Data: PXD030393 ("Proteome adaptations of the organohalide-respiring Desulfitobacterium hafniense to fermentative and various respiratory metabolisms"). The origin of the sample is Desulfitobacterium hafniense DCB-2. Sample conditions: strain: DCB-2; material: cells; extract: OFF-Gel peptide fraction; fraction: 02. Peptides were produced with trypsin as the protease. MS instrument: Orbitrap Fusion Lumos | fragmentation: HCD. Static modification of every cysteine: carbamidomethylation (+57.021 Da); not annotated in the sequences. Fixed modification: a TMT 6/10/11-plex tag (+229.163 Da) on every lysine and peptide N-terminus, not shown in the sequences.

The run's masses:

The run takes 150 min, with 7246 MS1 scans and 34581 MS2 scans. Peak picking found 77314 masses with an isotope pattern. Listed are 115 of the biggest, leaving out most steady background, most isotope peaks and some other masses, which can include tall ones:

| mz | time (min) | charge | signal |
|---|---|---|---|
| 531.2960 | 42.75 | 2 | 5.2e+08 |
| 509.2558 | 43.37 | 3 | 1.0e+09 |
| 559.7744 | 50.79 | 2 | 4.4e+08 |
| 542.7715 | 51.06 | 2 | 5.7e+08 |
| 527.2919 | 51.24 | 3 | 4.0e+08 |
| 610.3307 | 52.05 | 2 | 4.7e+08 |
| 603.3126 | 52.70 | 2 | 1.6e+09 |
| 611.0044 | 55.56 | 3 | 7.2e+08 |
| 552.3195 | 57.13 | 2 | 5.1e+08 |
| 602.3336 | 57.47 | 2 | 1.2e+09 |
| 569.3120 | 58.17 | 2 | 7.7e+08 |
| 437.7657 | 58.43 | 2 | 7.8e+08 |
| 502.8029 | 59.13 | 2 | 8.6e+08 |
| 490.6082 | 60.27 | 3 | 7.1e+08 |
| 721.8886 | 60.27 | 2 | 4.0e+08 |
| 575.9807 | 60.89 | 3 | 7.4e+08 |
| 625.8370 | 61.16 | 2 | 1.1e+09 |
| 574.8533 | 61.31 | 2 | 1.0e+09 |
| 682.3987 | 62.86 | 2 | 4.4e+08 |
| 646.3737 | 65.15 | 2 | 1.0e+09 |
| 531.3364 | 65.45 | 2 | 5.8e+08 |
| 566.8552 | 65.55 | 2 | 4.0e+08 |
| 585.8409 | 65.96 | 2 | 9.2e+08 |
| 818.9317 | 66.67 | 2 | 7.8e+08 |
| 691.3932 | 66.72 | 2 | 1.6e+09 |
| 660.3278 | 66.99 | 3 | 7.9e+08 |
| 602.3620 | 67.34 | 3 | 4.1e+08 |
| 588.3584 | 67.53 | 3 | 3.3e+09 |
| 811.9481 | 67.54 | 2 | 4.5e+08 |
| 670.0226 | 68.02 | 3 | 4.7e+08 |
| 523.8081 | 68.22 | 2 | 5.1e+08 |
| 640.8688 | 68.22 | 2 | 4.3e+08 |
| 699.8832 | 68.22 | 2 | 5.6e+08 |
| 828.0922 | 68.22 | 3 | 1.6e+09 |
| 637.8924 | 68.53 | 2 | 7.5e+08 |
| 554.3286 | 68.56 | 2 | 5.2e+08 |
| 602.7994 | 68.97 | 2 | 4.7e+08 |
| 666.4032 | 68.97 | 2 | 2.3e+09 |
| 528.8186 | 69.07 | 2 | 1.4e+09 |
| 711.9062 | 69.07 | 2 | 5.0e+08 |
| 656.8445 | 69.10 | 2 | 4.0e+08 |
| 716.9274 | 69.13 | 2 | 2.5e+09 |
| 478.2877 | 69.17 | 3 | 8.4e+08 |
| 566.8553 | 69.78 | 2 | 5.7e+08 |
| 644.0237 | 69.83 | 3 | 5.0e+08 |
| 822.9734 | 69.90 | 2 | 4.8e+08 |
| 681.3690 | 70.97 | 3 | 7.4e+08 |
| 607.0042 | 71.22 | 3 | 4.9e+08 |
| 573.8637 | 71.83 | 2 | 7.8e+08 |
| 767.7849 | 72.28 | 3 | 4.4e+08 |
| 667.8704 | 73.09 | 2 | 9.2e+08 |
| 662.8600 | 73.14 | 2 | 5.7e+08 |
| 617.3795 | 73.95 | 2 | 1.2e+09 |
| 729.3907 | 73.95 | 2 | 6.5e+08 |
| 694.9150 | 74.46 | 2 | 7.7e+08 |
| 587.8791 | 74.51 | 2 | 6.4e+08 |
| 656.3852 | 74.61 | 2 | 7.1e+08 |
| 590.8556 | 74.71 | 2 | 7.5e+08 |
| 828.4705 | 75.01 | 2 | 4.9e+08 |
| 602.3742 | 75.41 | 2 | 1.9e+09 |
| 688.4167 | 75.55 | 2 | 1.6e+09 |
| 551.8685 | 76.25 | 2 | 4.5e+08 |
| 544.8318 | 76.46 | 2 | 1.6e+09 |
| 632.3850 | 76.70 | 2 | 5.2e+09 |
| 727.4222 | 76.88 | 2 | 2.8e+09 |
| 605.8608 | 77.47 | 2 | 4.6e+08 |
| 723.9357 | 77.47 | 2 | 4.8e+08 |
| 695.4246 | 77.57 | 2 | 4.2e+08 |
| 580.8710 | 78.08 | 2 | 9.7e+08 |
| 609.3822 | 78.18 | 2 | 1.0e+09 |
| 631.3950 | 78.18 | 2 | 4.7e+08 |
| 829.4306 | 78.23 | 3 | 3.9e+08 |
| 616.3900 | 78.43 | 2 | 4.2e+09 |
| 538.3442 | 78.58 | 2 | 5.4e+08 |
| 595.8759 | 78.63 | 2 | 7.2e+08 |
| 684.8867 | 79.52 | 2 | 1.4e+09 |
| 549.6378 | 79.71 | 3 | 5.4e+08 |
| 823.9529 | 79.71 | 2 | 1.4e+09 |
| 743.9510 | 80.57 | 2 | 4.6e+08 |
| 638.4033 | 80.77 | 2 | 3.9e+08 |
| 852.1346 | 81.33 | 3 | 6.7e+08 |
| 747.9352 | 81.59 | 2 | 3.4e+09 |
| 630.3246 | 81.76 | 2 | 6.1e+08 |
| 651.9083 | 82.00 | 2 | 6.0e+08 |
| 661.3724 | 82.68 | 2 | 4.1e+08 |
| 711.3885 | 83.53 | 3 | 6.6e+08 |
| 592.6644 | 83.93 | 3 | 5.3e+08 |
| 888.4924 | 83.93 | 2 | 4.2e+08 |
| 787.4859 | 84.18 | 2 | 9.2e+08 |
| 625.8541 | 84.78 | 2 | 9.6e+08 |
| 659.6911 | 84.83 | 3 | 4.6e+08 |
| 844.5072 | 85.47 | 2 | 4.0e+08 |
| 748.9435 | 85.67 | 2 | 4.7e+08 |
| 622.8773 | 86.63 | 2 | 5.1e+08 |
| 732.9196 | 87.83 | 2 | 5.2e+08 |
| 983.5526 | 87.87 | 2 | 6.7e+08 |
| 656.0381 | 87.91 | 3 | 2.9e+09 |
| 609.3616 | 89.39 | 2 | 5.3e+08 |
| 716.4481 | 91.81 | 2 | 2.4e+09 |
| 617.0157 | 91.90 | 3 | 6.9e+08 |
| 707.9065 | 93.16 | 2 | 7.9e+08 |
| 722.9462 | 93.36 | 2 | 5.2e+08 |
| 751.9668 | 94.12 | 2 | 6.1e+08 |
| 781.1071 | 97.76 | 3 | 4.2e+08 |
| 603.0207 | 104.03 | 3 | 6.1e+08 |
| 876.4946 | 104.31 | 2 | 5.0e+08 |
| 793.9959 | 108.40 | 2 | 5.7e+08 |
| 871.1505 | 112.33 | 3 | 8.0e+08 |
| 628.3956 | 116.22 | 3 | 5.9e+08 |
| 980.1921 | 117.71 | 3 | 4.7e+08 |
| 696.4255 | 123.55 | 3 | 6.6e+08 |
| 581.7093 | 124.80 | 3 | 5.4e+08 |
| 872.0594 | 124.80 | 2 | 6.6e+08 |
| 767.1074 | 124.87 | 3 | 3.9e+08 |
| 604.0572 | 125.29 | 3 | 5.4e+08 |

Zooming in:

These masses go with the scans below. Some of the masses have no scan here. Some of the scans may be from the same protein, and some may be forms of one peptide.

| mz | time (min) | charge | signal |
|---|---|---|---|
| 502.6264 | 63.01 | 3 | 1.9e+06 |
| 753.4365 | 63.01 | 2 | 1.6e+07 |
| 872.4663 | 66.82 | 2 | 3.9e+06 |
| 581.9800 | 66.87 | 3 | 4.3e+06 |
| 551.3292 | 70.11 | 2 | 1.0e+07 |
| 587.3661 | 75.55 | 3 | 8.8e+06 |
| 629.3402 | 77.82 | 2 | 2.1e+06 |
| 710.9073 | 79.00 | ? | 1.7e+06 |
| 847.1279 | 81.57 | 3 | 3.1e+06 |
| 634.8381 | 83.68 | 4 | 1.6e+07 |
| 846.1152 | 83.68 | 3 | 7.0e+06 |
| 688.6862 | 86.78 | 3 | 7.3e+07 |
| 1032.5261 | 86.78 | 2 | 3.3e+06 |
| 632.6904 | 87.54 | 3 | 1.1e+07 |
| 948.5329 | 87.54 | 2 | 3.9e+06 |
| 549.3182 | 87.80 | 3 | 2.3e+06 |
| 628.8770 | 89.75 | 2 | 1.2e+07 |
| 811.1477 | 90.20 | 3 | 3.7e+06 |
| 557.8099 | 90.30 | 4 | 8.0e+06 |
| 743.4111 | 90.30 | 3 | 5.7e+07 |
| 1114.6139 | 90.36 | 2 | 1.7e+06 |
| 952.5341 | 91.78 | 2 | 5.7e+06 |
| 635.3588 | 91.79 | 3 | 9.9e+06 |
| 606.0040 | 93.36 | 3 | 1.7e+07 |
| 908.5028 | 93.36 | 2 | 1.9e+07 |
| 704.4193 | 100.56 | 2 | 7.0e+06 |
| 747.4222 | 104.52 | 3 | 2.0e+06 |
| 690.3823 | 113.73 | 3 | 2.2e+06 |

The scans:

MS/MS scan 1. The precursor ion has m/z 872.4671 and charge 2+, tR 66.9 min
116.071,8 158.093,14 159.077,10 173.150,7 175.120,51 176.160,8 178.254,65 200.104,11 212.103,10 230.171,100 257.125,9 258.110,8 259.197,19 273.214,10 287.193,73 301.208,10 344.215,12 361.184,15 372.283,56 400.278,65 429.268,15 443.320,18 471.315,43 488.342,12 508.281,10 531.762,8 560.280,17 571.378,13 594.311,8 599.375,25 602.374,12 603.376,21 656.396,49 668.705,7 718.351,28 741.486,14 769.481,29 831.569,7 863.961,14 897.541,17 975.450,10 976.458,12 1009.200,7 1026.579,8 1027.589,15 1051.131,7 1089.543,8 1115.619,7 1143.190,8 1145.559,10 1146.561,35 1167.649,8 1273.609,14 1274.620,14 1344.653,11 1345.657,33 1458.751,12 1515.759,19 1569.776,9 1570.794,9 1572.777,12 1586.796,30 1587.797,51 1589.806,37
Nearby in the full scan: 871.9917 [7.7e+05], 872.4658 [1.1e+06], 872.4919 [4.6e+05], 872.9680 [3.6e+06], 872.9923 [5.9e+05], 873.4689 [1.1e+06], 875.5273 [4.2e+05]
Best hit: GLAQGLQEGTAQGER (99%)
Peaks accounted for:
175.120	y1
361.184	y3
560.280	y5
718.351	y7
975.450	y9
1145.559	y11
1273.609	y12
1344.653	y13
287.193	b1
400.278	b2
471.315	b3
599.375	b4
656.396	b5
769.481	b6
897.541	b7
1026.579	b8
158.093	y1-NH3
259.197	a1
372.283	a2
443.320	a3
571.378	a4
741.486	a6
863.961	parent-NH3 2+
159.077	internal GT
200.104	internal AQ
257.125	internal AQG
258.110	internal QE
230.171	tag ion
976.458	y9 isotope
1274.620	y12 isotope

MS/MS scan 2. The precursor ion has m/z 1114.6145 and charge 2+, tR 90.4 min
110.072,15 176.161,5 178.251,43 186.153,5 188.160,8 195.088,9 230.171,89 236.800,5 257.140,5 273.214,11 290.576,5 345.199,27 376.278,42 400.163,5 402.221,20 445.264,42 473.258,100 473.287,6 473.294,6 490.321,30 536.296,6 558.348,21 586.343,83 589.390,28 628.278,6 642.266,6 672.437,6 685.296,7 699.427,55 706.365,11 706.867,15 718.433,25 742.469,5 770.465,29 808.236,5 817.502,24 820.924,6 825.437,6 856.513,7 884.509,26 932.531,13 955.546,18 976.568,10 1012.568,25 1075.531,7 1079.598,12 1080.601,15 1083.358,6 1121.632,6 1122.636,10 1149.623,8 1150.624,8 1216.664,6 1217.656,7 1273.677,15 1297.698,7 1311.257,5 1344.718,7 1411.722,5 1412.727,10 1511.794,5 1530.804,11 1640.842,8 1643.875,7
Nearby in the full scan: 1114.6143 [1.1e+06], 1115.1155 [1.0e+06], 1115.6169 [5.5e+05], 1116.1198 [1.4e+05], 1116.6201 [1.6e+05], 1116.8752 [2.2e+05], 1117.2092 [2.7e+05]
Best hit: DGAILANAGHFDVEVNK (99%)
Peaks accounted for:
376.278	y1
490.321	y2
589.390	y3
718.433	y4
817.502	y5
932.531	y6
1079.598	y7
1216.664	y8
1273.677	y9
1344.718	y10
345.199	b1
402.221	b2
473.258	b3
586.343	b4
699.427	b5
770.465	b6
884.509	b7
955.546	b8
1012.568	b9
1149.623	b10
1411.722	b12
706.365	b12 2+
473.294	y2-NH3
1511.794	y12-H2O
445.264	a3
558.348	a4
742.469	a6
856.513	a7
1121.632	a10
195.088	internal GH
400.163	internal HFD
110.072	imm(H)
230.171	tag ion
706.867	b12 2+ isotope
1080.601	y7 isotope
1150.624	b10 isotope

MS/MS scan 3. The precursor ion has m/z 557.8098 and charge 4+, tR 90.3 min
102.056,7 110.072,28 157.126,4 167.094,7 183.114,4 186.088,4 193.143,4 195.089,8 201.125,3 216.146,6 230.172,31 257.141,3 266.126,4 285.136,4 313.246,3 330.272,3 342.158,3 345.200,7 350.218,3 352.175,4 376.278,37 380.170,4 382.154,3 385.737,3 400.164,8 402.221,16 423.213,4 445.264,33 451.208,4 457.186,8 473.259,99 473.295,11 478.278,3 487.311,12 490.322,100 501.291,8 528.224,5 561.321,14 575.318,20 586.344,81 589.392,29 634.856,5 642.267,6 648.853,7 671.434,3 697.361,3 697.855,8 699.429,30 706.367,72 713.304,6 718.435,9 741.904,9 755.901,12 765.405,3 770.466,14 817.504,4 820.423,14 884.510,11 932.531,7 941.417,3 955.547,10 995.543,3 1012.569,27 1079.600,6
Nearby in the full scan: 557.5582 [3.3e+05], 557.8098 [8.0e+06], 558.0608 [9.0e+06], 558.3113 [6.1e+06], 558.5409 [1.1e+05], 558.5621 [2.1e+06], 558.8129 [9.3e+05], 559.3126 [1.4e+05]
Same neutral mass as scan 2, at another charge and at about the same time. Shared peaks include that scan's b12 2+, y1, y2, y3, y4, y5, y6 and y7.
Best hit: DGAILANAGHFDVEVNK (99%)
Peaks accounted for:
376.278	y1
490.322	y2
589.392	y3
718.435	y4
817.504	y5
932.531	y6
1079.600	y7
765.405	y12 2+
345.200	b1
402.221	b2
473.259	b3
586.344	b4
699.429	b5
770.466	b6
884.510	b7
955.547	b8
1012.569	b9
575.318	b10 2+
648.853	b11 2+
706.367	b12 2+
755.901	b13 2+
820.423	b14 2+
473.295	y2-NH3
995.543	b9-NH3
697.361	b12-H2O 2+
697.855	b12-NH3 2+
445.264	a3
671.434	a5
167.094	internal GH-CO
186.088	internal AN
195.089	internal GH
257.141	internal HF-CO
266.126	internal AGH
285.136	internal HF
342.158	internal GHF
380.170	internal NAGH
400.164	internal HFD
457.186	internal GHFD
102.056	imm(E)
110.072	imm(H)
230.172	tag ion

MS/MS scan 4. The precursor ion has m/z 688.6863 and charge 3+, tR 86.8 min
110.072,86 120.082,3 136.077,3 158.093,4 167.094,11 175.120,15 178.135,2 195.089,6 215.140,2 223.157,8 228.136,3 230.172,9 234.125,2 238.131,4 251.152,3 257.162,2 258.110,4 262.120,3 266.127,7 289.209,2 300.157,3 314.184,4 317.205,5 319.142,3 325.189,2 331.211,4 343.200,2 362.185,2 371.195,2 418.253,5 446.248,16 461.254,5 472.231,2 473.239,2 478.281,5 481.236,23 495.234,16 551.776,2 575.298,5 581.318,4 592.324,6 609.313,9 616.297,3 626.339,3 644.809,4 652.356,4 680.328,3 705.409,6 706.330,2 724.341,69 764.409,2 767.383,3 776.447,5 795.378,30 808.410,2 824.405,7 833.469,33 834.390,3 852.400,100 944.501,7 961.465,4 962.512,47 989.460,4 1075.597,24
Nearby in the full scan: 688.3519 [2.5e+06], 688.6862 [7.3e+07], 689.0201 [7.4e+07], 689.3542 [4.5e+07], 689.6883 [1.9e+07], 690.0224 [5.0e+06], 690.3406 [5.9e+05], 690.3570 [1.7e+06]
Best hit: SEYDAGHIEGALNFGVR (99%)
Peaks accounted for:
175.120	y1
331.211	y3
478.281	y4
592.324	y5
705.409	y6
776.447	y7
833.469	y8
962.512	y9
1075.597	y10
317.205	b1
446.248	b2
609.313	b3
724.341	b4
795.378	b5
852.400	b6
989.460	b7
495.234	b7 2+
551.776	b8 2+
616.297	b9 2+
644.809	b10 2+
680.328	b11 2+
158.093	y1-NH3
257.162	y2-NH3
314.184	y3-NH3
461.254	y4-NH3
575.298	y5-NH3
944.501	y9-H2O
626.339	y12-H2O 2+
706.330	b4-H2O
834.390	b6-H2O
289.209	a1
418.253	a2
581.318	a3
767.383	a5
824.405	a6
961.465	a7
167.094	internal GH-CO
195.089	internal GH
223.157	internal HI-CO
228.136	internal LN
234.125	internal NF-CO
251.152	internal HI
258.110	internal EGA
262.120	internal NF
266.127	internal AGH
300.157	internal IEG
319.142	internal NFG
371.195	internal IEGA
110.072	imm(H)
120.082	imm(F)
136.077	imm(Y)
230.172	tag ion

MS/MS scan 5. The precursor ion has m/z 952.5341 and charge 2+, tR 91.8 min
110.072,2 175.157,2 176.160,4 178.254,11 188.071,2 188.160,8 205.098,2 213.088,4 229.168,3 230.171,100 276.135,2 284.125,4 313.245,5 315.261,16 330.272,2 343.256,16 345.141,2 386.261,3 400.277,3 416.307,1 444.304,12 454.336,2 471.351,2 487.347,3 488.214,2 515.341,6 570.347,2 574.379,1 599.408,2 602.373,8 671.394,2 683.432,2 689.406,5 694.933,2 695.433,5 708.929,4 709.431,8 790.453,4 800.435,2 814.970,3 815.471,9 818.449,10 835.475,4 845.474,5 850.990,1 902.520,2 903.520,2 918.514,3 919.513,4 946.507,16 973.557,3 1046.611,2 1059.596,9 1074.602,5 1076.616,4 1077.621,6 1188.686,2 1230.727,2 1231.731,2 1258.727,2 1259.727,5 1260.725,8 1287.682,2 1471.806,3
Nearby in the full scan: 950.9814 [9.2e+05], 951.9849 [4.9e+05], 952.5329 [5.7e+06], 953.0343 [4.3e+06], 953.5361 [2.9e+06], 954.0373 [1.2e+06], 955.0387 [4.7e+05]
Best hit: ITASSEQLKPDAW (99%)
Peaks accounted for:
205.098	y1
276.135	y2
488.214	y4
845.474	y5
343.256	b1
444.304	b2
515.341	b3
602.373	b4
689.406	b5
818.449	b6
946.507	b7
1059.596	b8
708.929	b9 2+
814.970	b11 2+
671.394	b5-H2O
800.435	b6-H2O
315.261	a1
416.307	a2
487.347	a3
574.379	a4
790.453	a6
918.514	a7
284.125	internal PDA
345.141	internal SEQ
570.347	internal KPD
599.408	internal QLK
683.432	internal LKPD
230.171	tag ion
919.513	a7 isotope

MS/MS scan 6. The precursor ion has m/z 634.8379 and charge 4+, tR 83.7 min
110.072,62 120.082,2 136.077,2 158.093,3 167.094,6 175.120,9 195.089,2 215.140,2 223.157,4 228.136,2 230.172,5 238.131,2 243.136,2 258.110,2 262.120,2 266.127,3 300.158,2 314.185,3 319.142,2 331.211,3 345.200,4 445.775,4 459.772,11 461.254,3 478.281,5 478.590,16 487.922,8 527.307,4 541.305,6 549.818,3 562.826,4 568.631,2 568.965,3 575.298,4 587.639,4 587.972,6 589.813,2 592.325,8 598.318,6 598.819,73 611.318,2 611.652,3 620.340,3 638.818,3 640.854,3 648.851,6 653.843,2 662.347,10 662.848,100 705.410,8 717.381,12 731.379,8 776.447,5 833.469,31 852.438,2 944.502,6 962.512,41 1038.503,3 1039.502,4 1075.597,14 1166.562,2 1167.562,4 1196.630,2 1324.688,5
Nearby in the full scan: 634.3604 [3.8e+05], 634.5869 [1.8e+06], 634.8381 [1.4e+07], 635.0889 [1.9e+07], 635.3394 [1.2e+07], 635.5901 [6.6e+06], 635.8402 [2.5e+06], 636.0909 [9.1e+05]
Compared with scan 4, the neutral mass is about 472.29 Da heavier. Shared peaks include that scan's y3, y4, y5, y6, y7, y8, y9 and y10. Shifted by that mass, divided by the ion's charge: scan 4's b4 to 1196.630 (b6 here), b6 to 1324.688 (b8 here), b7 2+ to 731.379 (b9 2+ here), b9 2+ to 852.438 (b11 2+ here).
Best hit: DKSEYDAGHIEGALNFGVR (99%)
Peaks accounted for:
175.120	y1
331.211	y3
478.281	y4
592.325	y5
705.410	y6
776.447	y7
833.469	y8
962.512	y9
1075.597	y10
345.200	b1
459.772	b4 2+
541.305	b5 2+
1196.630	b6
598.819	b6 2+
1324.688	b8
662.848	b8 2+
731.379	b9 2+
487.922	b9 3+
852.438	b11 2+
568.631	b11 3+
587.639	b12 3+
611.318	b13 3+
158.093	y1-NH3
314.185	y3-NH3
461.254	y4-NH3
575.298	y5-NH3
944.502	y9-H2O
598.318	y11-NH3 2+
662.347	y13-NH3 2+
589.813	b6-H2O 2+
653.843	b8-H2O 2+
167.094	internal GH-CO
195.089	internal GH
215.140	internal IE-CO
228.136	internal LN
243.136	internal IE
258.110	internal EGA
262.120	internal NF
266.127	internal AGH
300.158	internal IEG
319.142	internal NFG
110.072	imm(H)
120.082	imm(F)
136.077	imm(Y)
230.172	tag ion
568.965	b11 3+ isotope
587.972	b12 3+ isotope
611.652	b13 3+ isotope

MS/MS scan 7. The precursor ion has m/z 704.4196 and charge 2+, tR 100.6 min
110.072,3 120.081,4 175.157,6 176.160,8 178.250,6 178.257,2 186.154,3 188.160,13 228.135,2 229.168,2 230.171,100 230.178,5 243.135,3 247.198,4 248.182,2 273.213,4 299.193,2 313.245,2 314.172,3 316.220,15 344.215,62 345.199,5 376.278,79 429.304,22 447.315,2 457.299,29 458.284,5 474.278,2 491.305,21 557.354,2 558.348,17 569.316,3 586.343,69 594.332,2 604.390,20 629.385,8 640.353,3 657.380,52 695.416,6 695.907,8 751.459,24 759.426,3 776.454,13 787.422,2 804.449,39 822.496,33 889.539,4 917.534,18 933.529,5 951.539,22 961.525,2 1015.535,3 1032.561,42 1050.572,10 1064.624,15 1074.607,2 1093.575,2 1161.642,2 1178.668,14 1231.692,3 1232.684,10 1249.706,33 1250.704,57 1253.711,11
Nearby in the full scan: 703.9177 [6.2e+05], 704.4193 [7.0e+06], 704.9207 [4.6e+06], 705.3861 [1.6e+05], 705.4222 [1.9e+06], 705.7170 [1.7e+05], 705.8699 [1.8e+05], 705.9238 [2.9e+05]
Best hit: NLQ(deam)AFLDK (99%)
Peaks accounted for:
376.278	y1
491.305	y2
604.390	y3
751.459	y4
822.496	y5
951.539	y6
1064.624	y7
344.215	b1
457.299	b2
586.343	b3
657.380	b4
804.449	b5
917.534	b6
1032.561	b7
474.278	y2-NH3
933.529	y6-H2O
569.316	b3-NH3
640.353	b4-NH3
787.422	b5-NH3
1015.535	b7-NH3
316.220	a1
429.304	a2
558.348	a3
629.385	a4
776.454	a5
889.539	a6
695.416	parent-H2O 2+
695.907	parent-NH3 2+
243.135	internal LQ(deam)
314.172	internal LQ(deam)A
120.081	imm(F)
230.171	tag ion

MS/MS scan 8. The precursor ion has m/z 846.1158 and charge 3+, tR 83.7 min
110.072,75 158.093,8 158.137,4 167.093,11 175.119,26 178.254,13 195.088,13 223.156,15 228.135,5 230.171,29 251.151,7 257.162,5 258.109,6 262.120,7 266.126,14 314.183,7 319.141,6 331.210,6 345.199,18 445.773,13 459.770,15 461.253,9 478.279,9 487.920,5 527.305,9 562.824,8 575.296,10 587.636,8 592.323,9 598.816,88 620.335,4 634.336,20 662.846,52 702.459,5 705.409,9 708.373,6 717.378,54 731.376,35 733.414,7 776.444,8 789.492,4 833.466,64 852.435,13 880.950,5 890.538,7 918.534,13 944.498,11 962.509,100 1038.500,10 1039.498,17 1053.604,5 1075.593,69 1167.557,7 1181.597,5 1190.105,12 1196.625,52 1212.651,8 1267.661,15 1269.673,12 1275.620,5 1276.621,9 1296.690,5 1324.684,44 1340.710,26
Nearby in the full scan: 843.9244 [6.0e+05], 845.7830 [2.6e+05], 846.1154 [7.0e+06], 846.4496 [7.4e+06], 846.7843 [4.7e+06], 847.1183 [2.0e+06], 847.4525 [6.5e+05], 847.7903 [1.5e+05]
Same neutral mass as scan 6, at another charge and at about the same time. Shared peaks include that scan's y3, y4, y5, y6, y7, y8, y9 and y10.
Best hit: DKSEYDAGHIEGALNFGVR (99%)
Peaks accounted for:
175.119	y1
331.210	y3
478.279	y4
592.323	y5
705.409	y6
776.444	y7
833.466	y8
962.509	y9
1075.593	y10
1212.651	y11
1269.673	y12
1340.710	y13
345.199	b1
702.459	b2
789.492	b3
918.534	b4
459.770	b4 2+
1196.625	b6
598.816	b6 2+
1267.661	b7
634.336	b7 2+
1324.684	b8
662.846	b8 2+
731.376	b9 2+
852.435	b11 2+
880.950	b12 2+
158.093	y1-NH3
257.162	y2-NH3
314.183	y3-NH3
461.253	y4-NH3
575.296	y5-NH3
944.498	y9-H2O
890.538	a4
1296.690	a8
167.093	internal GH-CO
195.088	internal GH
223.156	internal HI-CO
228.135	internal LN
251.151	internal HI
258.109	internal EGA
262.120	internal NF
266.126	internal AGH
319.141	internal NFG
110.072	imm(H)
230.171	tag ion

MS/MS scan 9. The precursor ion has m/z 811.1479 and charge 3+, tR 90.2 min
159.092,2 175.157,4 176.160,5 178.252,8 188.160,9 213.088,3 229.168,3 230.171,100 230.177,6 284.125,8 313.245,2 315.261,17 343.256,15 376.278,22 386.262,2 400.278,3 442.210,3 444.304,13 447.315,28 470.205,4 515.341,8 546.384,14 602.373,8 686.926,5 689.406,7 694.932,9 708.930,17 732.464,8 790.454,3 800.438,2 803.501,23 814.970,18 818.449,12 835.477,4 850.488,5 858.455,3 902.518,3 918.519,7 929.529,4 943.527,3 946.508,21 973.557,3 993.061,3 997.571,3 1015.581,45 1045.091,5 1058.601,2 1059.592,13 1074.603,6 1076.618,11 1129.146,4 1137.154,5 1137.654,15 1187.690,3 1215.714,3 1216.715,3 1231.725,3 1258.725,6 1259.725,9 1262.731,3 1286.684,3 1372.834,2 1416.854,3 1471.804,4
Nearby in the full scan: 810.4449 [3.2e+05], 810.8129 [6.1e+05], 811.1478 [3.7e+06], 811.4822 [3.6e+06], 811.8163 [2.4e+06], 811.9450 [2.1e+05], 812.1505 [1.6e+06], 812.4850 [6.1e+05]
Relative to scan 5, this peptide measures about 527.37 Da heavier. The peaks in common include that scan's b3, b4, b5, b6, b7, b8, b9 2+ and b11 2+. Shifted by that mass: that scan's y1 to 732.464 (y4 here), y2 to 803.501 (y5 here), y4 to 1015.581 (y7 here), y5 to 1372.834 (y8 here).
Best hit: ITASSEQLKPDAWVAK (99%)
Peaks accounted for:
376.278	y1
447.315	y2
546.384	y3
732.464	y4
803.501	y5
1015.581	y7
1372.834	y8
686.926	y8 2+
1045.091	y15 2+
343.256	b1
444.304	b2
515.341	b3
602.373	b4
689.406	b5
818.449	b6
946.508	b7
1059.592	b8
1416.854	b9
708.930	b9 2+
814.970	b11 2+
850.488	b12 2+
943.527	b13 2+
993.061	b14 2+
997.571	y7-H2O
800.438	b6-H2O
315.261	a1
790.454	a6
918.519	a7
213.088	internal PD
284.125	internal PDA
470.205	internal PDAW
159.092	imm(W)
230.171	tag ion

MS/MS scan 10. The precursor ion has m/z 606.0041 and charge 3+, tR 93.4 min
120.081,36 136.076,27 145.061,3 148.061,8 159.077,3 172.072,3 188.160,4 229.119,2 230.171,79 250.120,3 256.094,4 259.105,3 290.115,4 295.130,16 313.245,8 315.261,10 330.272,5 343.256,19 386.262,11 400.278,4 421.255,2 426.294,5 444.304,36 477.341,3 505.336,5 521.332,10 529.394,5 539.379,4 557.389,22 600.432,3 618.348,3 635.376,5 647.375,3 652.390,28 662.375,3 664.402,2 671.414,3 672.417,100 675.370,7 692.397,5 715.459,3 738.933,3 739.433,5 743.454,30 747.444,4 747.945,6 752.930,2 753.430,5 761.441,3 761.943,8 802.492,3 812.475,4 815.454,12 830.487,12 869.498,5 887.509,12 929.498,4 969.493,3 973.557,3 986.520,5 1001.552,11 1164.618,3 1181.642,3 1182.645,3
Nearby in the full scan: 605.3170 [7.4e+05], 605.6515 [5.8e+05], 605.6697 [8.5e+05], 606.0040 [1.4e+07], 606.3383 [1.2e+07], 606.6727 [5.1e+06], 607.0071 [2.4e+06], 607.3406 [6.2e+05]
Best hit: ITIDASGNYKFE (99%)
Peaks accounted for:
148.061	y1
295.130	y2
652.390	y3
815.454	y4
929.498	y5
986.520	y6
343.256	b1
444.304	b2
557.389	b3
672.417	b4
743.454	b5
830.487	b6
887.509	b7
1001.552	b8
1164.618	b9
761.441	b10 2+
969.493	y6-NH3
426.294	b2-H2O
539.379	b3-H2O
812.475	b6-H2O
869.498	b7-H2O
752.930	b10-NH3 2+
315.261	a1
529.394	a3
715.459	a5
802.492	a6
973.557	a8
145.061	internal SG
159.077	internal AS
172.072	internal GN
229.119	internal ID
259.105	internal SGN
477.341	internal KF-CO
505.336	internal KF
521.332	internal YK
635.376	internal NYK
692.397	internal GNYK
120.081	imm(F)
136.076	imm(Y)
230.171	tag ion

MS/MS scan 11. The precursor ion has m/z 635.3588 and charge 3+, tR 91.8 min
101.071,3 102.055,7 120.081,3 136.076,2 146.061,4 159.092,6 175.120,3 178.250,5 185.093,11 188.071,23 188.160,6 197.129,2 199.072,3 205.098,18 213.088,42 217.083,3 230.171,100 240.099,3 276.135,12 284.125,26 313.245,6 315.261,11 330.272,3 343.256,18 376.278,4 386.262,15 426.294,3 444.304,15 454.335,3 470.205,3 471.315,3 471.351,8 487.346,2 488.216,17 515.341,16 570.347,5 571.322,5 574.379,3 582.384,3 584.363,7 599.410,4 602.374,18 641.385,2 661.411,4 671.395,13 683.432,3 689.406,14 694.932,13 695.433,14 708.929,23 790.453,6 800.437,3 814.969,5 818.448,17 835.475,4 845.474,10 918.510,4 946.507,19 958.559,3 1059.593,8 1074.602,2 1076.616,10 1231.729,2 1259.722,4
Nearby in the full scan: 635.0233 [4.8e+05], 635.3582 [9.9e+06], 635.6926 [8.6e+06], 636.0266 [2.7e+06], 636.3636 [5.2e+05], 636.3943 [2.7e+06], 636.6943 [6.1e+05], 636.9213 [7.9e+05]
The same neutral mass as scan 5, in a different charge state and at about the same time. Recurring here: that scan's b7, b8, b9 2+, b11 2+, y1, y2, y4 and y5.
Best hit: ITASSEQLKPDAW (99%)
Peaks accounted for:
205.098	y1
276.135	y2
488.216	y4
845.474	y5
958.559	y6
343.256	b1
444.304	b2
515.341	b3
602.374	b4
689.406	b5
818.448	b6
946.507	b7
1059.593	b8
708.929	b9 2+
814.969	b11 2+
470.205	y4-H2O
426.294	b2-H2O
584.363	b4-H2O
671.395	b5-H2O
800.437	b6-H2O
315.261	a1
487.346	a3
574.379	a4
661.411	a5
790.453	a6
918.510	a7
185.093	internal PD-CO
199.072	internal SE-H2O
213.088	internal PD
217.083	internal SE
284.125	internal PDA
471.351	internal LK
570.347	internal KPD
599.410	internal QLK
641.385	internal KPDA
683.432	internal LKPD
101.071	imm(Q)
102.055	imm(E)
159.092	imm(W)
230.171	tag ion

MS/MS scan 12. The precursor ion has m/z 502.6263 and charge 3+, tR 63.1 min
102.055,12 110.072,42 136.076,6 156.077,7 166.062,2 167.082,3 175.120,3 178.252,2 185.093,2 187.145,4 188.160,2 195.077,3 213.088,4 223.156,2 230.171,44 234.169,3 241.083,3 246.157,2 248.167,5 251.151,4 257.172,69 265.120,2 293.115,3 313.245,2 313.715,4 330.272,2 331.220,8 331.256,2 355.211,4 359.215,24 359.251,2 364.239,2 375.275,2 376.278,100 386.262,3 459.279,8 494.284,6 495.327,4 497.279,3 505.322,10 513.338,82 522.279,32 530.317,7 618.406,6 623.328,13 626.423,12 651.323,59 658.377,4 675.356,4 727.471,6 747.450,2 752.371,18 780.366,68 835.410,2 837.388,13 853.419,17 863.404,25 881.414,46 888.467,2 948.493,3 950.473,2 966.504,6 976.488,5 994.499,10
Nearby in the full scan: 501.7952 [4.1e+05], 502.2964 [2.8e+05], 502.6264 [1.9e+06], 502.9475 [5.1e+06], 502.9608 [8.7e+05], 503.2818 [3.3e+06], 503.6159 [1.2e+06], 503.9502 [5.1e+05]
Best hit: TQAQTELEK (99%)
Peaks accounted for:
376.278	y1
505.322	y2
618.406	y3
747.450	y4
331.220	b1
459.279	b2
530.317	b3
658.377	b4
888.467	b6
359.251	y1-NH3
102.055	imm(E)
230.171	tag ion

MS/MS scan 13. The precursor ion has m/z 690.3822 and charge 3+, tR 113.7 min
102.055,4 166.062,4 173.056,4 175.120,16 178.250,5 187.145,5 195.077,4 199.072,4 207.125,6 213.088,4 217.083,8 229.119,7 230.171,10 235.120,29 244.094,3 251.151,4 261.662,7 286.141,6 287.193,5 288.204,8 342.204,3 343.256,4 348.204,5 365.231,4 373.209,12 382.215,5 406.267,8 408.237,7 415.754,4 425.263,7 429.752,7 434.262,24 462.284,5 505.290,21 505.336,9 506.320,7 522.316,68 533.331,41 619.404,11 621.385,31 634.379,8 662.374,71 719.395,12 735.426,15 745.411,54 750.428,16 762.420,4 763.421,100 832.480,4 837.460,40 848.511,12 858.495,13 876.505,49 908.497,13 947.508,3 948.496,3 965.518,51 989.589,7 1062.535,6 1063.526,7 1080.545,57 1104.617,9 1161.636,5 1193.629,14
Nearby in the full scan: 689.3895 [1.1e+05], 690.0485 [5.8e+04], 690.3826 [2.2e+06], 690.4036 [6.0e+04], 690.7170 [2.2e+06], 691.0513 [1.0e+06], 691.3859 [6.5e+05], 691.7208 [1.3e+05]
Best hit: GFVETLLDGASEVPHLR (99%)
Peaks accounted for:
175.120	y1
288.204	y2
425.263	y3
522.316	y4
261.662	y4 2+
621.385	y5
750.428	y6
837.460	y7
908.497	y8
965.518	y9
1080.545	y10
1193.629	y11
287.193	b1
434.262	b2
533.331	b3
662.374	b4
763.421	b5
876.505	b6
989.589	b7
1104.617	b8
1161.636	b9
408.237	y3-NH3
505.290	y4-NH3
947.508	y9-H2O
948.496	y9-NH3
1062.535	y10-H2O
1063.526	y10-NH3
745.411	b5-H2O
858.495	b6-H2O
406.267	a2
505.336	a3
634.379	a4
735.426	a5
848.511	a6
173.056	internal DG
199.072	internal SE-H2O
207.125	internal PH-CO
217.083	internal SE
229.119	internal VE
235.120	internal PH
244.094	internal DGA
251.151	internal HL
286.141	internal LDG
342.204	internal LLD
348.204	internal PHL
102.055	imm(E)
230.171	tag ion

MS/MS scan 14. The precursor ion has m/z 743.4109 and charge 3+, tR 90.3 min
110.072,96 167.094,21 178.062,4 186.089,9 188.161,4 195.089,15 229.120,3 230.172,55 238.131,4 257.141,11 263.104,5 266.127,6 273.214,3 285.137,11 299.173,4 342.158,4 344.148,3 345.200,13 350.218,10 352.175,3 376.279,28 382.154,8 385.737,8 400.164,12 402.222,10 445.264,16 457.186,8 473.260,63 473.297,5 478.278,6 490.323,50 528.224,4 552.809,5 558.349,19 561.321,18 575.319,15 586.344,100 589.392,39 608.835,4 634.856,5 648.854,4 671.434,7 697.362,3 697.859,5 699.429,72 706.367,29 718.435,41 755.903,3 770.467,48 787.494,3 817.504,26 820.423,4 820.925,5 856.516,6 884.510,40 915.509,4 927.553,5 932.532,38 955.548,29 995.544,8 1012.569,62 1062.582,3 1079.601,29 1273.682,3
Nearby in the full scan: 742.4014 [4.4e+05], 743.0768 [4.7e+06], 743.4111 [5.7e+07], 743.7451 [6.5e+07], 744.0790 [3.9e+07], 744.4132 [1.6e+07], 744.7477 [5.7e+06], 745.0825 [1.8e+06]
Same neutral mass as scan 3, in a different charge state and at about the same time. Recurring here: scan 3's b14 2+, y1, y2, y3, y4, y5, y6 and y7.
Best hit: DGAILANAGHFDVEVNK (99%)
Peaks accounted for:
376.279	y1
490.323	y2
589.392	y3
718.435	y4
817.504	y5
932.532	y6
1079.601	y7
608.835	y8 2+
1273.682	y9
345.200	b1
402.222	b2
473.260	b3
586.344	b4
699.429	b5
770.467	b6
884.510	b7
955.548	b8
1012.569	b9
575.319	b10 2+
648.854	b11 2+
706.367	b12 2+
755.903	b13 2+
820.423	b14 2+
473.297	y2-NH3
915.509	y6-NH3
1062.582	y7-NH3
995.544	b9-NH3
697.362	b12-H2O 2+
697.859	b12-NH3 2+
445.264	a3
558.349	a4
671.434	a5
856.516	a7
927.553	a8
167.094	internal GH-CO
186.089	internal AN
195.089	internal GH
229.120	internal VE
257.141	internal HF-CO
263.104	internal FD
266.127	internal AGH
285.137	internal HF
299.173	internal LAN
342.158	internal GHF
344.148	internal DVE
400.164	internal HFD
457.186	internal GHFD
110.072	imm(H)
230.172	tag ion
820.925	b14 2+ isotope

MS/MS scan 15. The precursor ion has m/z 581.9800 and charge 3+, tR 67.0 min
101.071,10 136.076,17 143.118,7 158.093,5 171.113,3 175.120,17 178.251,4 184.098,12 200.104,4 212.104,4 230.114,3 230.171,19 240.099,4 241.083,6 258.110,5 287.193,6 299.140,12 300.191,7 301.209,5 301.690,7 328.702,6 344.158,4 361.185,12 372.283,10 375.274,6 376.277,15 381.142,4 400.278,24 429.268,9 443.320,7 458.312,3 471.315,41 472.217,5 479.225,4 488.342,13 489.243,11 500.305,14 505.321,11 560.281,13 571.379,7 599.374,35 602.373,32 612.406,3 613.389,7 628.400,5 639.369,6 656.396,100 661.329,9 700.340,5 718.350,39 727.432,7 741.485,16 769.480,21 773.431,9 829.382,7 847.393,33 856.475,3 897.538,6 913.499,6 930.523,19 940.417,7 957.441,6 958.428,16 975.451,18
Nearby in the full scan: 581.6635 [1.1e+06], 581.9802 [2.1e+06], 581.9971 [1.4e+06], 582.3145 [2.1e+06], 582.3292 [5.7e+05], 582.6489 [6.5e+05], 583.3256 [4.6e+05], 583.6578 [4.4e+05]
Same neutral mass as scan 1, at another charge and at about the same time. Recurring here: that scan's b5, b6, b7, y1, y3, y5, y7 and y9.
Best hit: GLAQGLQEGTAQGER (99%)
Peaks accounted for:
175.120	y1
361.185	y3
489.243	y4
560.281	y5
661.329	y6
718.350	y7
847.393	y8
975.451	y9
287.193	b1
400.278	b2
471.315	b3
599.374	b4
656.396	b5
769.480	b6
897.538	b7
158.093	y1-NH3
344.158	y3-NH3
472.217	y4-NH3
700.340	y7-H2O
829.382	y8-H2O
957.441	y9-H2O
958.428	y9-NH3
479.225	y9-H2O 2+
639.369	b5-NH3
372.283	a2
443.320	a3
571.379	a4
628.400	a5
741.485	a6
143.118	internal GL-CO
171.113	internal GL
200.104	internal AQ
212.104	internal GTA-H2O
230.114	internal GTA
240.099	internal QE-H2O
258.110	internal QE
101.071	imm(Q)
230.171	tag ion

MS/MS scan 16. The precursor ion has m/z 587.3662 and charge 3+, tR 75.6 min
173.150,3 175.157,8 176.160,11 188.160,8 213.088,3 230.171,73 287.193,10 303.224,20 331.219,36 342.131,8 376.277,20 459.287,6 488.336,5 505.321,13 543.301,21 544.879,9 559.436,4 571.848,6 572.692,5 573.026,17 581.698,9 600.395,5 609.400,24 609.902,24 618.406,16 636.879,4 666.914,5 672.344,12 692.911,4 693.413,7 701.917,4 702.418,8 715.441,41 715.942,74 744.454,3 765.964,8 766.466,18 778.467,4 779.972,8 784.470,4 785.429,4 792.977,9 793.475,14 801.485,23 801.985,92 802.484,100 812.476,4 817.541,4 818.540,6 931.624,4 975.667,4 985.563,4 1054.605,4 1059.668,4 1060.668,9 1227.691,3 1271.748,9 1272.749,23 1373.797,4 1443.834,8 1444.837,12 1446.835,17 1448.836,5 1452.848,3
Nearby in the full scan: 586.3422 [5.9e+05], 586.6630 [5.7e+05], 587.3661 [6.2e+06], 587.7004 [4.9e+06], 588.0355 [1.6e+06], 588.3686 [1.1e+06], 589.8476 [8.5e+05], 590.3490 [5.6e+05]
Best hit: TPDEIKLEK (99%)
Peaks accounted for:
376.277	y1
505.321	y2
618.406	y3
975.667	y4
488.336	y4 2+
544.879	y5 2+
609.400	y6 2+
666.914	y7 2+
715.441	y8 2+
331.219	b1
543.301	b3
672.344	b4
785.429	b5
571.848	b6 2+
692.911	b8 2+
600.395	y3-H2O
303.224	a1
581.698	parent-NH3 3+
342.131	internal PDE
812.476	internal PDEIK
230.171	tag ion
609.902	y6 2+ isotope

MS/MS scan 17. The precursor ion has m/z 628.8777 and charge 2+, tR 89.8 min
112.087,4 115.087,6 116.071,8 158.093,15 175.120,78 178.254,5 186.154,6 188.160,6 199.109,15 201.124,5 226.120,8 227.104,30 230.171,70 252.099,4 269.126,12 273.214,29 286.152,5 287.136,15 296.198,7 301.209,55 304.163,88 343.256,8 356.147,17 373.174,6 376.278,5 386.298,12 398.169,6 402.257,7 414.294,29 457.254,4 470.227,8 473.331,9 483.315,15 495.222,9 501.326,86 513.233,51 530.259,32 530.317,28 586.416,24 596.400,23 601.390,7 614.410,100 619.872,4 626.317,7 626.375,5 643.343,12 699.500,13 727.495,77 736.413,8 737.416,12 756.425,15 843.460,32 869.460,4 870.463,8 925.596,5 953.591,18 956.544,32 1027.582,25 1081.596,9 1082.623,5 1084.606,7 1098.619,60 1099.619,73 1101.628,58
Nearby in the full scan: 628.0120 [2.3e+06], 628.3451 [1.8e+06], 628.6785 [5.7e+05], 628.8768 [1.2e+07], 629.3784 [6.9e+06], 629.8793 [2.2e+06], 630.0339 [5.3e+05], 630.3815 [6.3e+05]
Best hit: ALSLLPEER (99%)
Peaks accounted for:
175.120	y1
304.163	y2
530.259	y4
643.343	y5
756.425	y6
843.460	y7
956.544	y8
301.209	b1
414.294	b2
501.326	b3
614.410	b4
727.495	b5
953.591	b7
158.093	y1-NH3
286.152	y2-H2O
287.136	y2-NH3
513.233	y4-NH3
626.317	y5-NH3
483.315	b3-H2O
596.400	b4-H2O
273.214	a1
386.298	a2
473.331	a3
586.416	a4
699.500	a5
925.596	a7
619.872	parent-H2O 2+
199.109	internal PE-CO
201.124	internal LS
227.104	internal PE
356.147	internal PEE
112.087	imm(R-NH3)
230.171	tag ion

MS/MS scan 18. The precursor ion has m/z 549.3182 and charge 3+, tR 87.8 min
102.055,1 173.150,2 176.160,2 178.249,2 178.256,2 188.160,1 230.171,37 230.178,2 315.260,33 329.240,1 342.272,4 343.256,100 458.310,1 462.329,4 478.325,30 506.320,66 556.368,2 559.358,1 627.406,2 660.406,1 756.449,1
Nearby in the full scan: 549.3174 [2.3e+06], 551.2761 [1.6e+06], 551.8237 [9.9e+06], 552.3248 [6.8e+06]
Best hit: VLGGAEETTTGILR (90%)
Peaks accounted for:
458.310	y4
559.358	y5
660.406	y6
329.240	b1
556.368	b4
627.406	b5
756.449	b6
102.055	imm(E)
230.171	tag ion

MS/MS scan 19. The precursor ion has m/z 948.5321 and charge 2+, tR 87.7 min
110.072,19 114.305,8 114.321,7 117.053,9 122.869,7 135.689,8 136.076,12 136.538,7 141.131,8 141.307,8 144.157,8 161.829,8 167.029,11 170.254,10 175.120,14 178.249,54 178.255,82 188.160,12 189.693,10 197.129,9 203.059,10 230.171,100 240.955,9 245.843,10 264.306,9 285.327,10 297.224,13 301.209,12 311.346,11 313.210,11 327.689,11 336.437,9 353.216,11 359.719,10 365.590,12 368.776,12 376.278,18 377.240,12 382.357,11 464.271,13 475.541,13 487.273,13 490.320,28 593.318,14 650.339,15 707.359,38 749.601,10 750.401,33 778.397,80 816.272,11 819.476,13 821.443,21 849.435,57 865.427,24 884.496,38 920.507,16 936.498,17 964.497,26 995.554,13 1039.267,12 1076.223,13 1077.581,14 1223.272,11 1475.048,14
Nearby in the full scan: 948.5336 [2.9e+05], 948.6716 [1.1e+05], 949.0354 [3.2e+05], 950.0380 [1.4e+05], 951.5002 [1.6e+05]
Best hit: AEGYTNVITLDNK (90%)
Peaks accounted for:
376.278	y1
490.320	y2
819.476	y5
301.209	b1
487.273	b3
650.339	b4
865.427	b6
964.497	b7
1077.581	b8
936.498	a7
136.076	imm(Y)
230.171	tag ion

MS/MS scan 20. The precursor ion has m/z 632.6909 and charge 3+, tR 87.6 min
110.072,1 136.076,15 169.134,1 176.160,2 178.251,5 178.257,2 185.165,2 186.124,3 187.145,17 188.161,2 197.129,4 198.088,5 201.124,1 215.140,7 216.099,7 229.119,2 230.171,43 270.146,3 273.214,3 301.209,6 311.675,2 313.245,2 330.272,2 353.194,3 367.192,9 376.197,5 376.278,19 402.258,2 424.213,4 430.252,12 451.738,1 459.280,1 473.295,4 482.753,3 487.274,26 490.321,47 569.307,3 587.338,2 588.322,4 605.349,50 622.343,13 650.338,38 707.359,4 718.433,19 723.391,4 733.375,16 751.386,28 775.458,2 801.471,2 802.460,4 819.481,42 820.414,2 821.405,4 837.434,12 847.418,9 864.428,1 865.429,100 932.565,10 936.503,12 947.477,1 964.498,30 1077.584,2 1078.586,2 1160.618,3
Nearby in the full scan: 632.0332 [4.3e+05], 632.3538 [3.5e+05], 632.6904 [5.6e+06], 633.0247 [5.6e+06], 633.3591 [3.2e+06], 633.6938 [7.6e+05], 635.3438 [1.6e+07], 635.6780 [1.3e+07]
Same neutral mass as scan 19, in a different charge state and at about the same time. Recurring here: that scan's b3, b4, b6, b7, b8, y1, y2 and y5.
Best hit: AEGYTNVITLDNK (99%)
Peaks accounted for:
376.278	y1
490.321	y2
605.349	y3
718.433	y4
819.481	y5
932.565	y6
301.209	b1
430.252	b2
487.274	b3
650.338	b4
751.386	b5
865.429	b6
964.498	b7
1077.584	b8
473.295	y2-NH3
587.338	y3-H2O
588.322	y3-NH3
801.471	y5-H2O
802.460	y5-NH3
733.375	b5-H2O
847.418	b6-H2O
947.477	b7-NH3
1160.618	b9-H2O
273.214	a1
402.258	a2
459.280	a3
622.343	a4
723.391	a5
837.434	a6
936.503	a7
187.145	internal IT-CO
197.129	internal IT-H2O
198.088	internal TN-H2O
201.124	internal LD-CO
215.140	internal IT
216.099	internal TN
229.119	internal LD
136.076	imm(Y)
230.171	tag ion

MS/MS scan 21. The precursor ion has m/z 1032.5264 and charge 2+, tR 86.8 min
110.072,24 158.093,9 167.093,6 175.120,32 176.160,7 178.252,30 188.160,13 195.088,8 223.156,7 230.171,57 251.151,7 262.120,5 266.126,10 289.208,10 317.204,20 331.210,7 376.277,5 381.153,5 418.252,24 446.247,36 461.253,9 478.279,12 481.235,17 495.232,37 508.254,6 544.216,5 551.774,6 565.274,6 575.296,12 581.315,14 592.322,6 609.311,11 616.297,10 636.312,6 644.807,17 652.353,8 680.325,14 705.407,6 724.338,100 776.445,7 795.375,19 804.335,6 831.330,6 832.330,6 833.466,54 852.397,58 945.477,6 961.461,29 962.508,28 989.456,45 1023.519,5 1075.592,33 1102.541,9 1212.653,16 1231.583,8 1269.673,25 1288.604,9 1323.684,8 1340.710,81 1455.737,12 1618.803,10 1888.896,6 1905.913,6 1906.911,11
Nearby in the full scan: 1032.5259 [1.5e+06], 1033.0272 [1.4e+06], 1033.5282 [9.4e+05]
The same neutral mass as scan 4, at another charge and at about the same time. Recurring here: scan 4's y3, y4, y5, y6, y7, y8, y9 and y10.
Best hit: SEYDAGHIEGALNFGVR (99%)
Peaks accounted for:
175.120	y1
331.210	y3
478.279	y4
592.322	y5
705.407	y6
776.445	y7
833.466	y8
962.508	y9
1075.592	y10
1212.653	y11
1269.673	y12
1340.710	y13
1455.737	y14
1618.803	y15
317.204	b1
446.247	b2
609.311	b3
724.338	b4
795.375	b5
852.397	b6
989.456	b7
1102.541	b8
551.774	b8 2+
1231.583	b9
616.297	b9 2+
1288.604	b10
644.807	b10 2+
680.325	b11 2+
945.477	b16 2+
158.093	y1-NH3
461.253	y4-NH3
575.296	y5-NH3
1323.684	y13-NH3
289.208	a1
418.252	a2
581.315	a3
961.461	a7
1023.519	parent-H2O 2+
167.093	internal GH-CO
195.088	internal GH
223.156	internal HI-CO
251.151	internal HI
262.120	internal NF
266.126	internal AGH
381.153	internal DAGH
110.072	imm(H)
230.171	tag ion

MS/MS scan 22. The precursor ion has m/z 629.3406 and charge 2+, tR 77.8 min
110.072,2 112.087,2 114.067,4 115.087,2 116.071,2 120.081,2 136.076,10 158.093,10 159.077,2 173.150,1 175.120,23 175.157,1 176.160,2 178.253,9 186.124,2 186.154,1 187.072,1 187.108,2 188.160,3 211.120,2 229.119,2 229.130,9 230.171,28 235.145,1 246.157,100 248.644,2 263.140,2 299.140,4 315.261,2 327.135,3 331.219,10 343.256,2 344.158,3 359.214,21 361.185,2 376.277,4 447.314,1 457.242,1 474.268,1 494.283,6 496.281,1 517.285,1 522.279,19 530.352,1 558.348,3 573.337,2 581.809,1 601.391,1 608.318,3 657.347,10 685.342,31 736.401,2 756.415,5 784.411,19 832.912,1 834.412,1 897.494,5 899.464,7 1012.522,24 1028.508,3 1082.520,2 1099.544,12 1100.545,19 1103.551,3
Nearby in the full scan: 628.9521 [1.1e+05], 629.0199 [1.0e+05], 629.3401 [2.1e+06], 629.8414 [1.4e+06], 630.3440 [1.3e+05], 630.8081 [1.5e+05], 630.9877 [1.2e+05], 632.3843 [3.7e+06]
Best hit: EYYVLDAR (99%)
Peaks accounted for:
175.120	y1
246.157	y2
361.185	y3
474.268	y4
573.337	y5
736.401	y6
899.464	y7
359.214	b1
522.279	b2
685.342	b3
784.411	b4
897.494	b5
1012.522	b6
158.093	y1-NH3
229.130	y2-NH3
344.158	y3-NH3
457.242	y4-NH3
331.219	a1
494.283	a2
657.347	a3
756.415	a4
159.077	internal DA-CO
187.072	internal DA
229.119	internal LD
235.145	internal YV-CO
263.140	internal YV
299.140	internal YY-CO
327.135	internal YY
112.087	imm(R-NH3)
136.076	imm(Y)
230.171	tag ion

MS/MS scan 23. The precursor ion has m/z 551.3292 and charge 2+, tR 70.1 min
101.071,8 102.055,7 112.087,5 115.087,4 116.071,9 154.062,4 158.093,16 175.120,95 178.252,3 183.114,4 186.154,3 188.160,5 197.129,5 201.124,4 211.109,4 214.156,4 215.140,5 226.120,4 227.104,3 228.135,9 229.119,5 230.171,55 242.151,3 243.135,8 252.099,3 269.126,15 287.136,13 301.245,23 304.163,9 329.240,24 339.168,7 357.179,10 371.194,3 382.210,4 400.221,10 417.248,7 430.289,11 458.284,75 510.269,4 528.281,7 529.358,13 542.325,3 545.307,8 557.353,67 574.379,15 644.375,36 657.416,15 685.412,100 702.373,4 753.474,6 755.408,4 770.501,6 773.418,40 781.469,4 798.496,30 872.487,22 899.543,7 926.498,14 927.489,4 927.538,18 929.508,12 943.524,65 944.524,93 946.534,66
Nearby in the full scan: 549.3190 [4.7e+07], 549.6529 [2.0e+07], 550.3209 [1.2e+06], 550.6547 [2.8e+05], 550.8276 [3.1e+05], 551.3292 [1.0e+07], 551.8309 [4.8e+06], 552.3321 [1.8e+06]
Best hit: VEVQLER (99%)
Peaks accounted for:
175.120	y1
304.163	y2
417.248	y3
545.307	y4
644.375	y5
773.418	y6
329.240	b1
458.284	b2
557.353	b3
685.412	b4
798.496	b5
927.538	b6
158.093	y1-NH3
287.136	y2-NH3
400.221	y3-NH3
528.281	y4-NH3
755.408	y6-H2O
781.469	b5-NH3
301.245	a1
430.289	a2
529.358	a3
657.416	a4
770.501	a5
899.543	a6
542.325	parent-H2O 2+
201.124	internal EV-CO
211.109	internal EV-H2O
214.156	internal QL-CO
215.140	internal LE-CO
228.135	internal VQ
229.119	internal EV
242.151	internal QL
243.135	internal LE
339.168	internal EVQ-H2O
357.179	internal EVQ
371.194	internal QLE
101.071	imm(Q)
102.055	imm(E)
112.087	imm(R-NH3)
230.171	tag ion

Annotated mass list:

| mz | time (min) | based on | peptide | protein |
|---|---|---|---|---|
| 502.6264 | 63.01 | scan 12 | TQAQTELEK | Flagellar assembly protein FliH (B8FTR4) |
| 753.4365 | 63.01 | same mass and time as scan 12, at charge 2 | TQAQTELEK | Flagellar assembly protein FliH (B8FTR4) |
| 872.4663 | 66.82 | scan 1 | GLAQGLQEGTAQGER | Flagellar assembly protein FliH (B8FTR4) |
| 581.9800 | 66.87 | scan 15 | GLAQGLQEGTAQGER | Flagellar assembly protein FliH (B8FTR4) |
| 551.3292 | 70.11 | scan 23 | VEVQLER | Flagellar assembly protein FliH (B8FTR4) |
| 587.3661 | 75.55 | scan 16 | TPDEIKLEK | Rhodanese domain protein (B8FP40) |
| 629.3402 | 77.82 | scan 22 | EYYVLDAR | Rhodanese domain protein (B8FP40) |
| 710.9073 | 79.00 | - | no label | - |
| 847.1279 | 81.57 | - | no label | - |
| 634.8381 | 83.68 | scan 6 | DKSEYDAGHIEGALNFGVR | Rhodanese domain protein (B8FP40) |
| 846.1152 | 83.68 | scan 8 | DKSEYDAGHIEGALNFGVR | Rhodanese domain protein (B8FP40) |
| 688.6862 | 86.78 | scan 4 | SEYDAGHIEGALNFGVR | Rhodanese domain protein (B8FP40) |
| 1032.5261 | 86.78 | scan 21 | SEYDAGHIEGALNFGVR | Rhodanese domain protein (B8FP40) |
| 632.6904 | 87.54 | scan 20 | AEGYTNVITLDNK | Rhodanese domain protein (B8FP40) |
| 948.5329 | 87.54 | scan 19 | AEGYTNVITLDNK | Rhodanese domain protein (B8FP40) |
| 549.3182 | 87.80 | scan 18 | VLGGAEETTTGILR | ahcY |
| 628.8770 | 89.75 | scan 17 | ALSLLPEER | Flagellar assembly protein FliH (B8FTR4) |
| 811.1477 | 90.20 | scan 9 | ITASSEQLKPDAWVAK | Rhodanese domain protein (B8FP40) |
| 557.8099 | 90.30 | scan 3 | DGAILANAGHFDVEVNK | ahcY |
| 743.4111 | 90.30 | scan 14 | DGAILANAGHFDVEVNK | ahcY |
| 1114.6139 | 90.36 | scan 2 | DGAILANAGHFDVEVNK | ahcY |
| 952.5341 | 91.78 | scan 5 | ITASSEQLKPDAW | Rhodanese domain protein (B8FP40) |
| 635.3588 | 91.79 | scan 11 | ITASSEQLKPDAW | Rhodanese domain protein (B8FP40) |
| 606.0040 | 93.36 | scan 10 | ITIDASGNYKFE | Rhodanese domain protein (B8FP40) |
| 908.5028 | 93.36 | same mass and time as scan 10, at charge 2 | ITIDASGNYKFE | Rhodanese domain protein (B8FP40) |
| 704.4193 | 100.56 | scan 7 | NLQ(deam)AFLDK | Rhodanese domain protein (B8FP40) |
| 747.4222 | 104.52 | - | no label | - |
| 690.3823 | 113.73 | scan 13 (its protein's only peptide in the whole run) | GFVETLLDGASEVPHLR | histidine kinase (B8FT43) (rests on one peptide) |

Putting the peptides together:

- Scans 1, 12, 15, 17 and 23: 4 peptides of Flagellar assembly protein FliH (Dhaf_4148, B8FTR4). These scans cover residues 89-97, 136-150, 210-218 and 268-274 of its 289 residues.
- Scans 2, 3, 14 and 18: 2 peptides of Adenosylhomocysteinase (ahcY, B8G010). These scans cover residues 155-168 and 297-313 of its 428 residues.
- Scans 4, 5, 6, 7, 8, 9, 10, 11, 16, 19, 20, 21 and 22: 9 peptides of Rhodanese domain protein (Dhaf_1513, B8FP40). These scans cover residues 93-101, 149-156, 181-196, 204-230 and 274-298 of its 298 residues.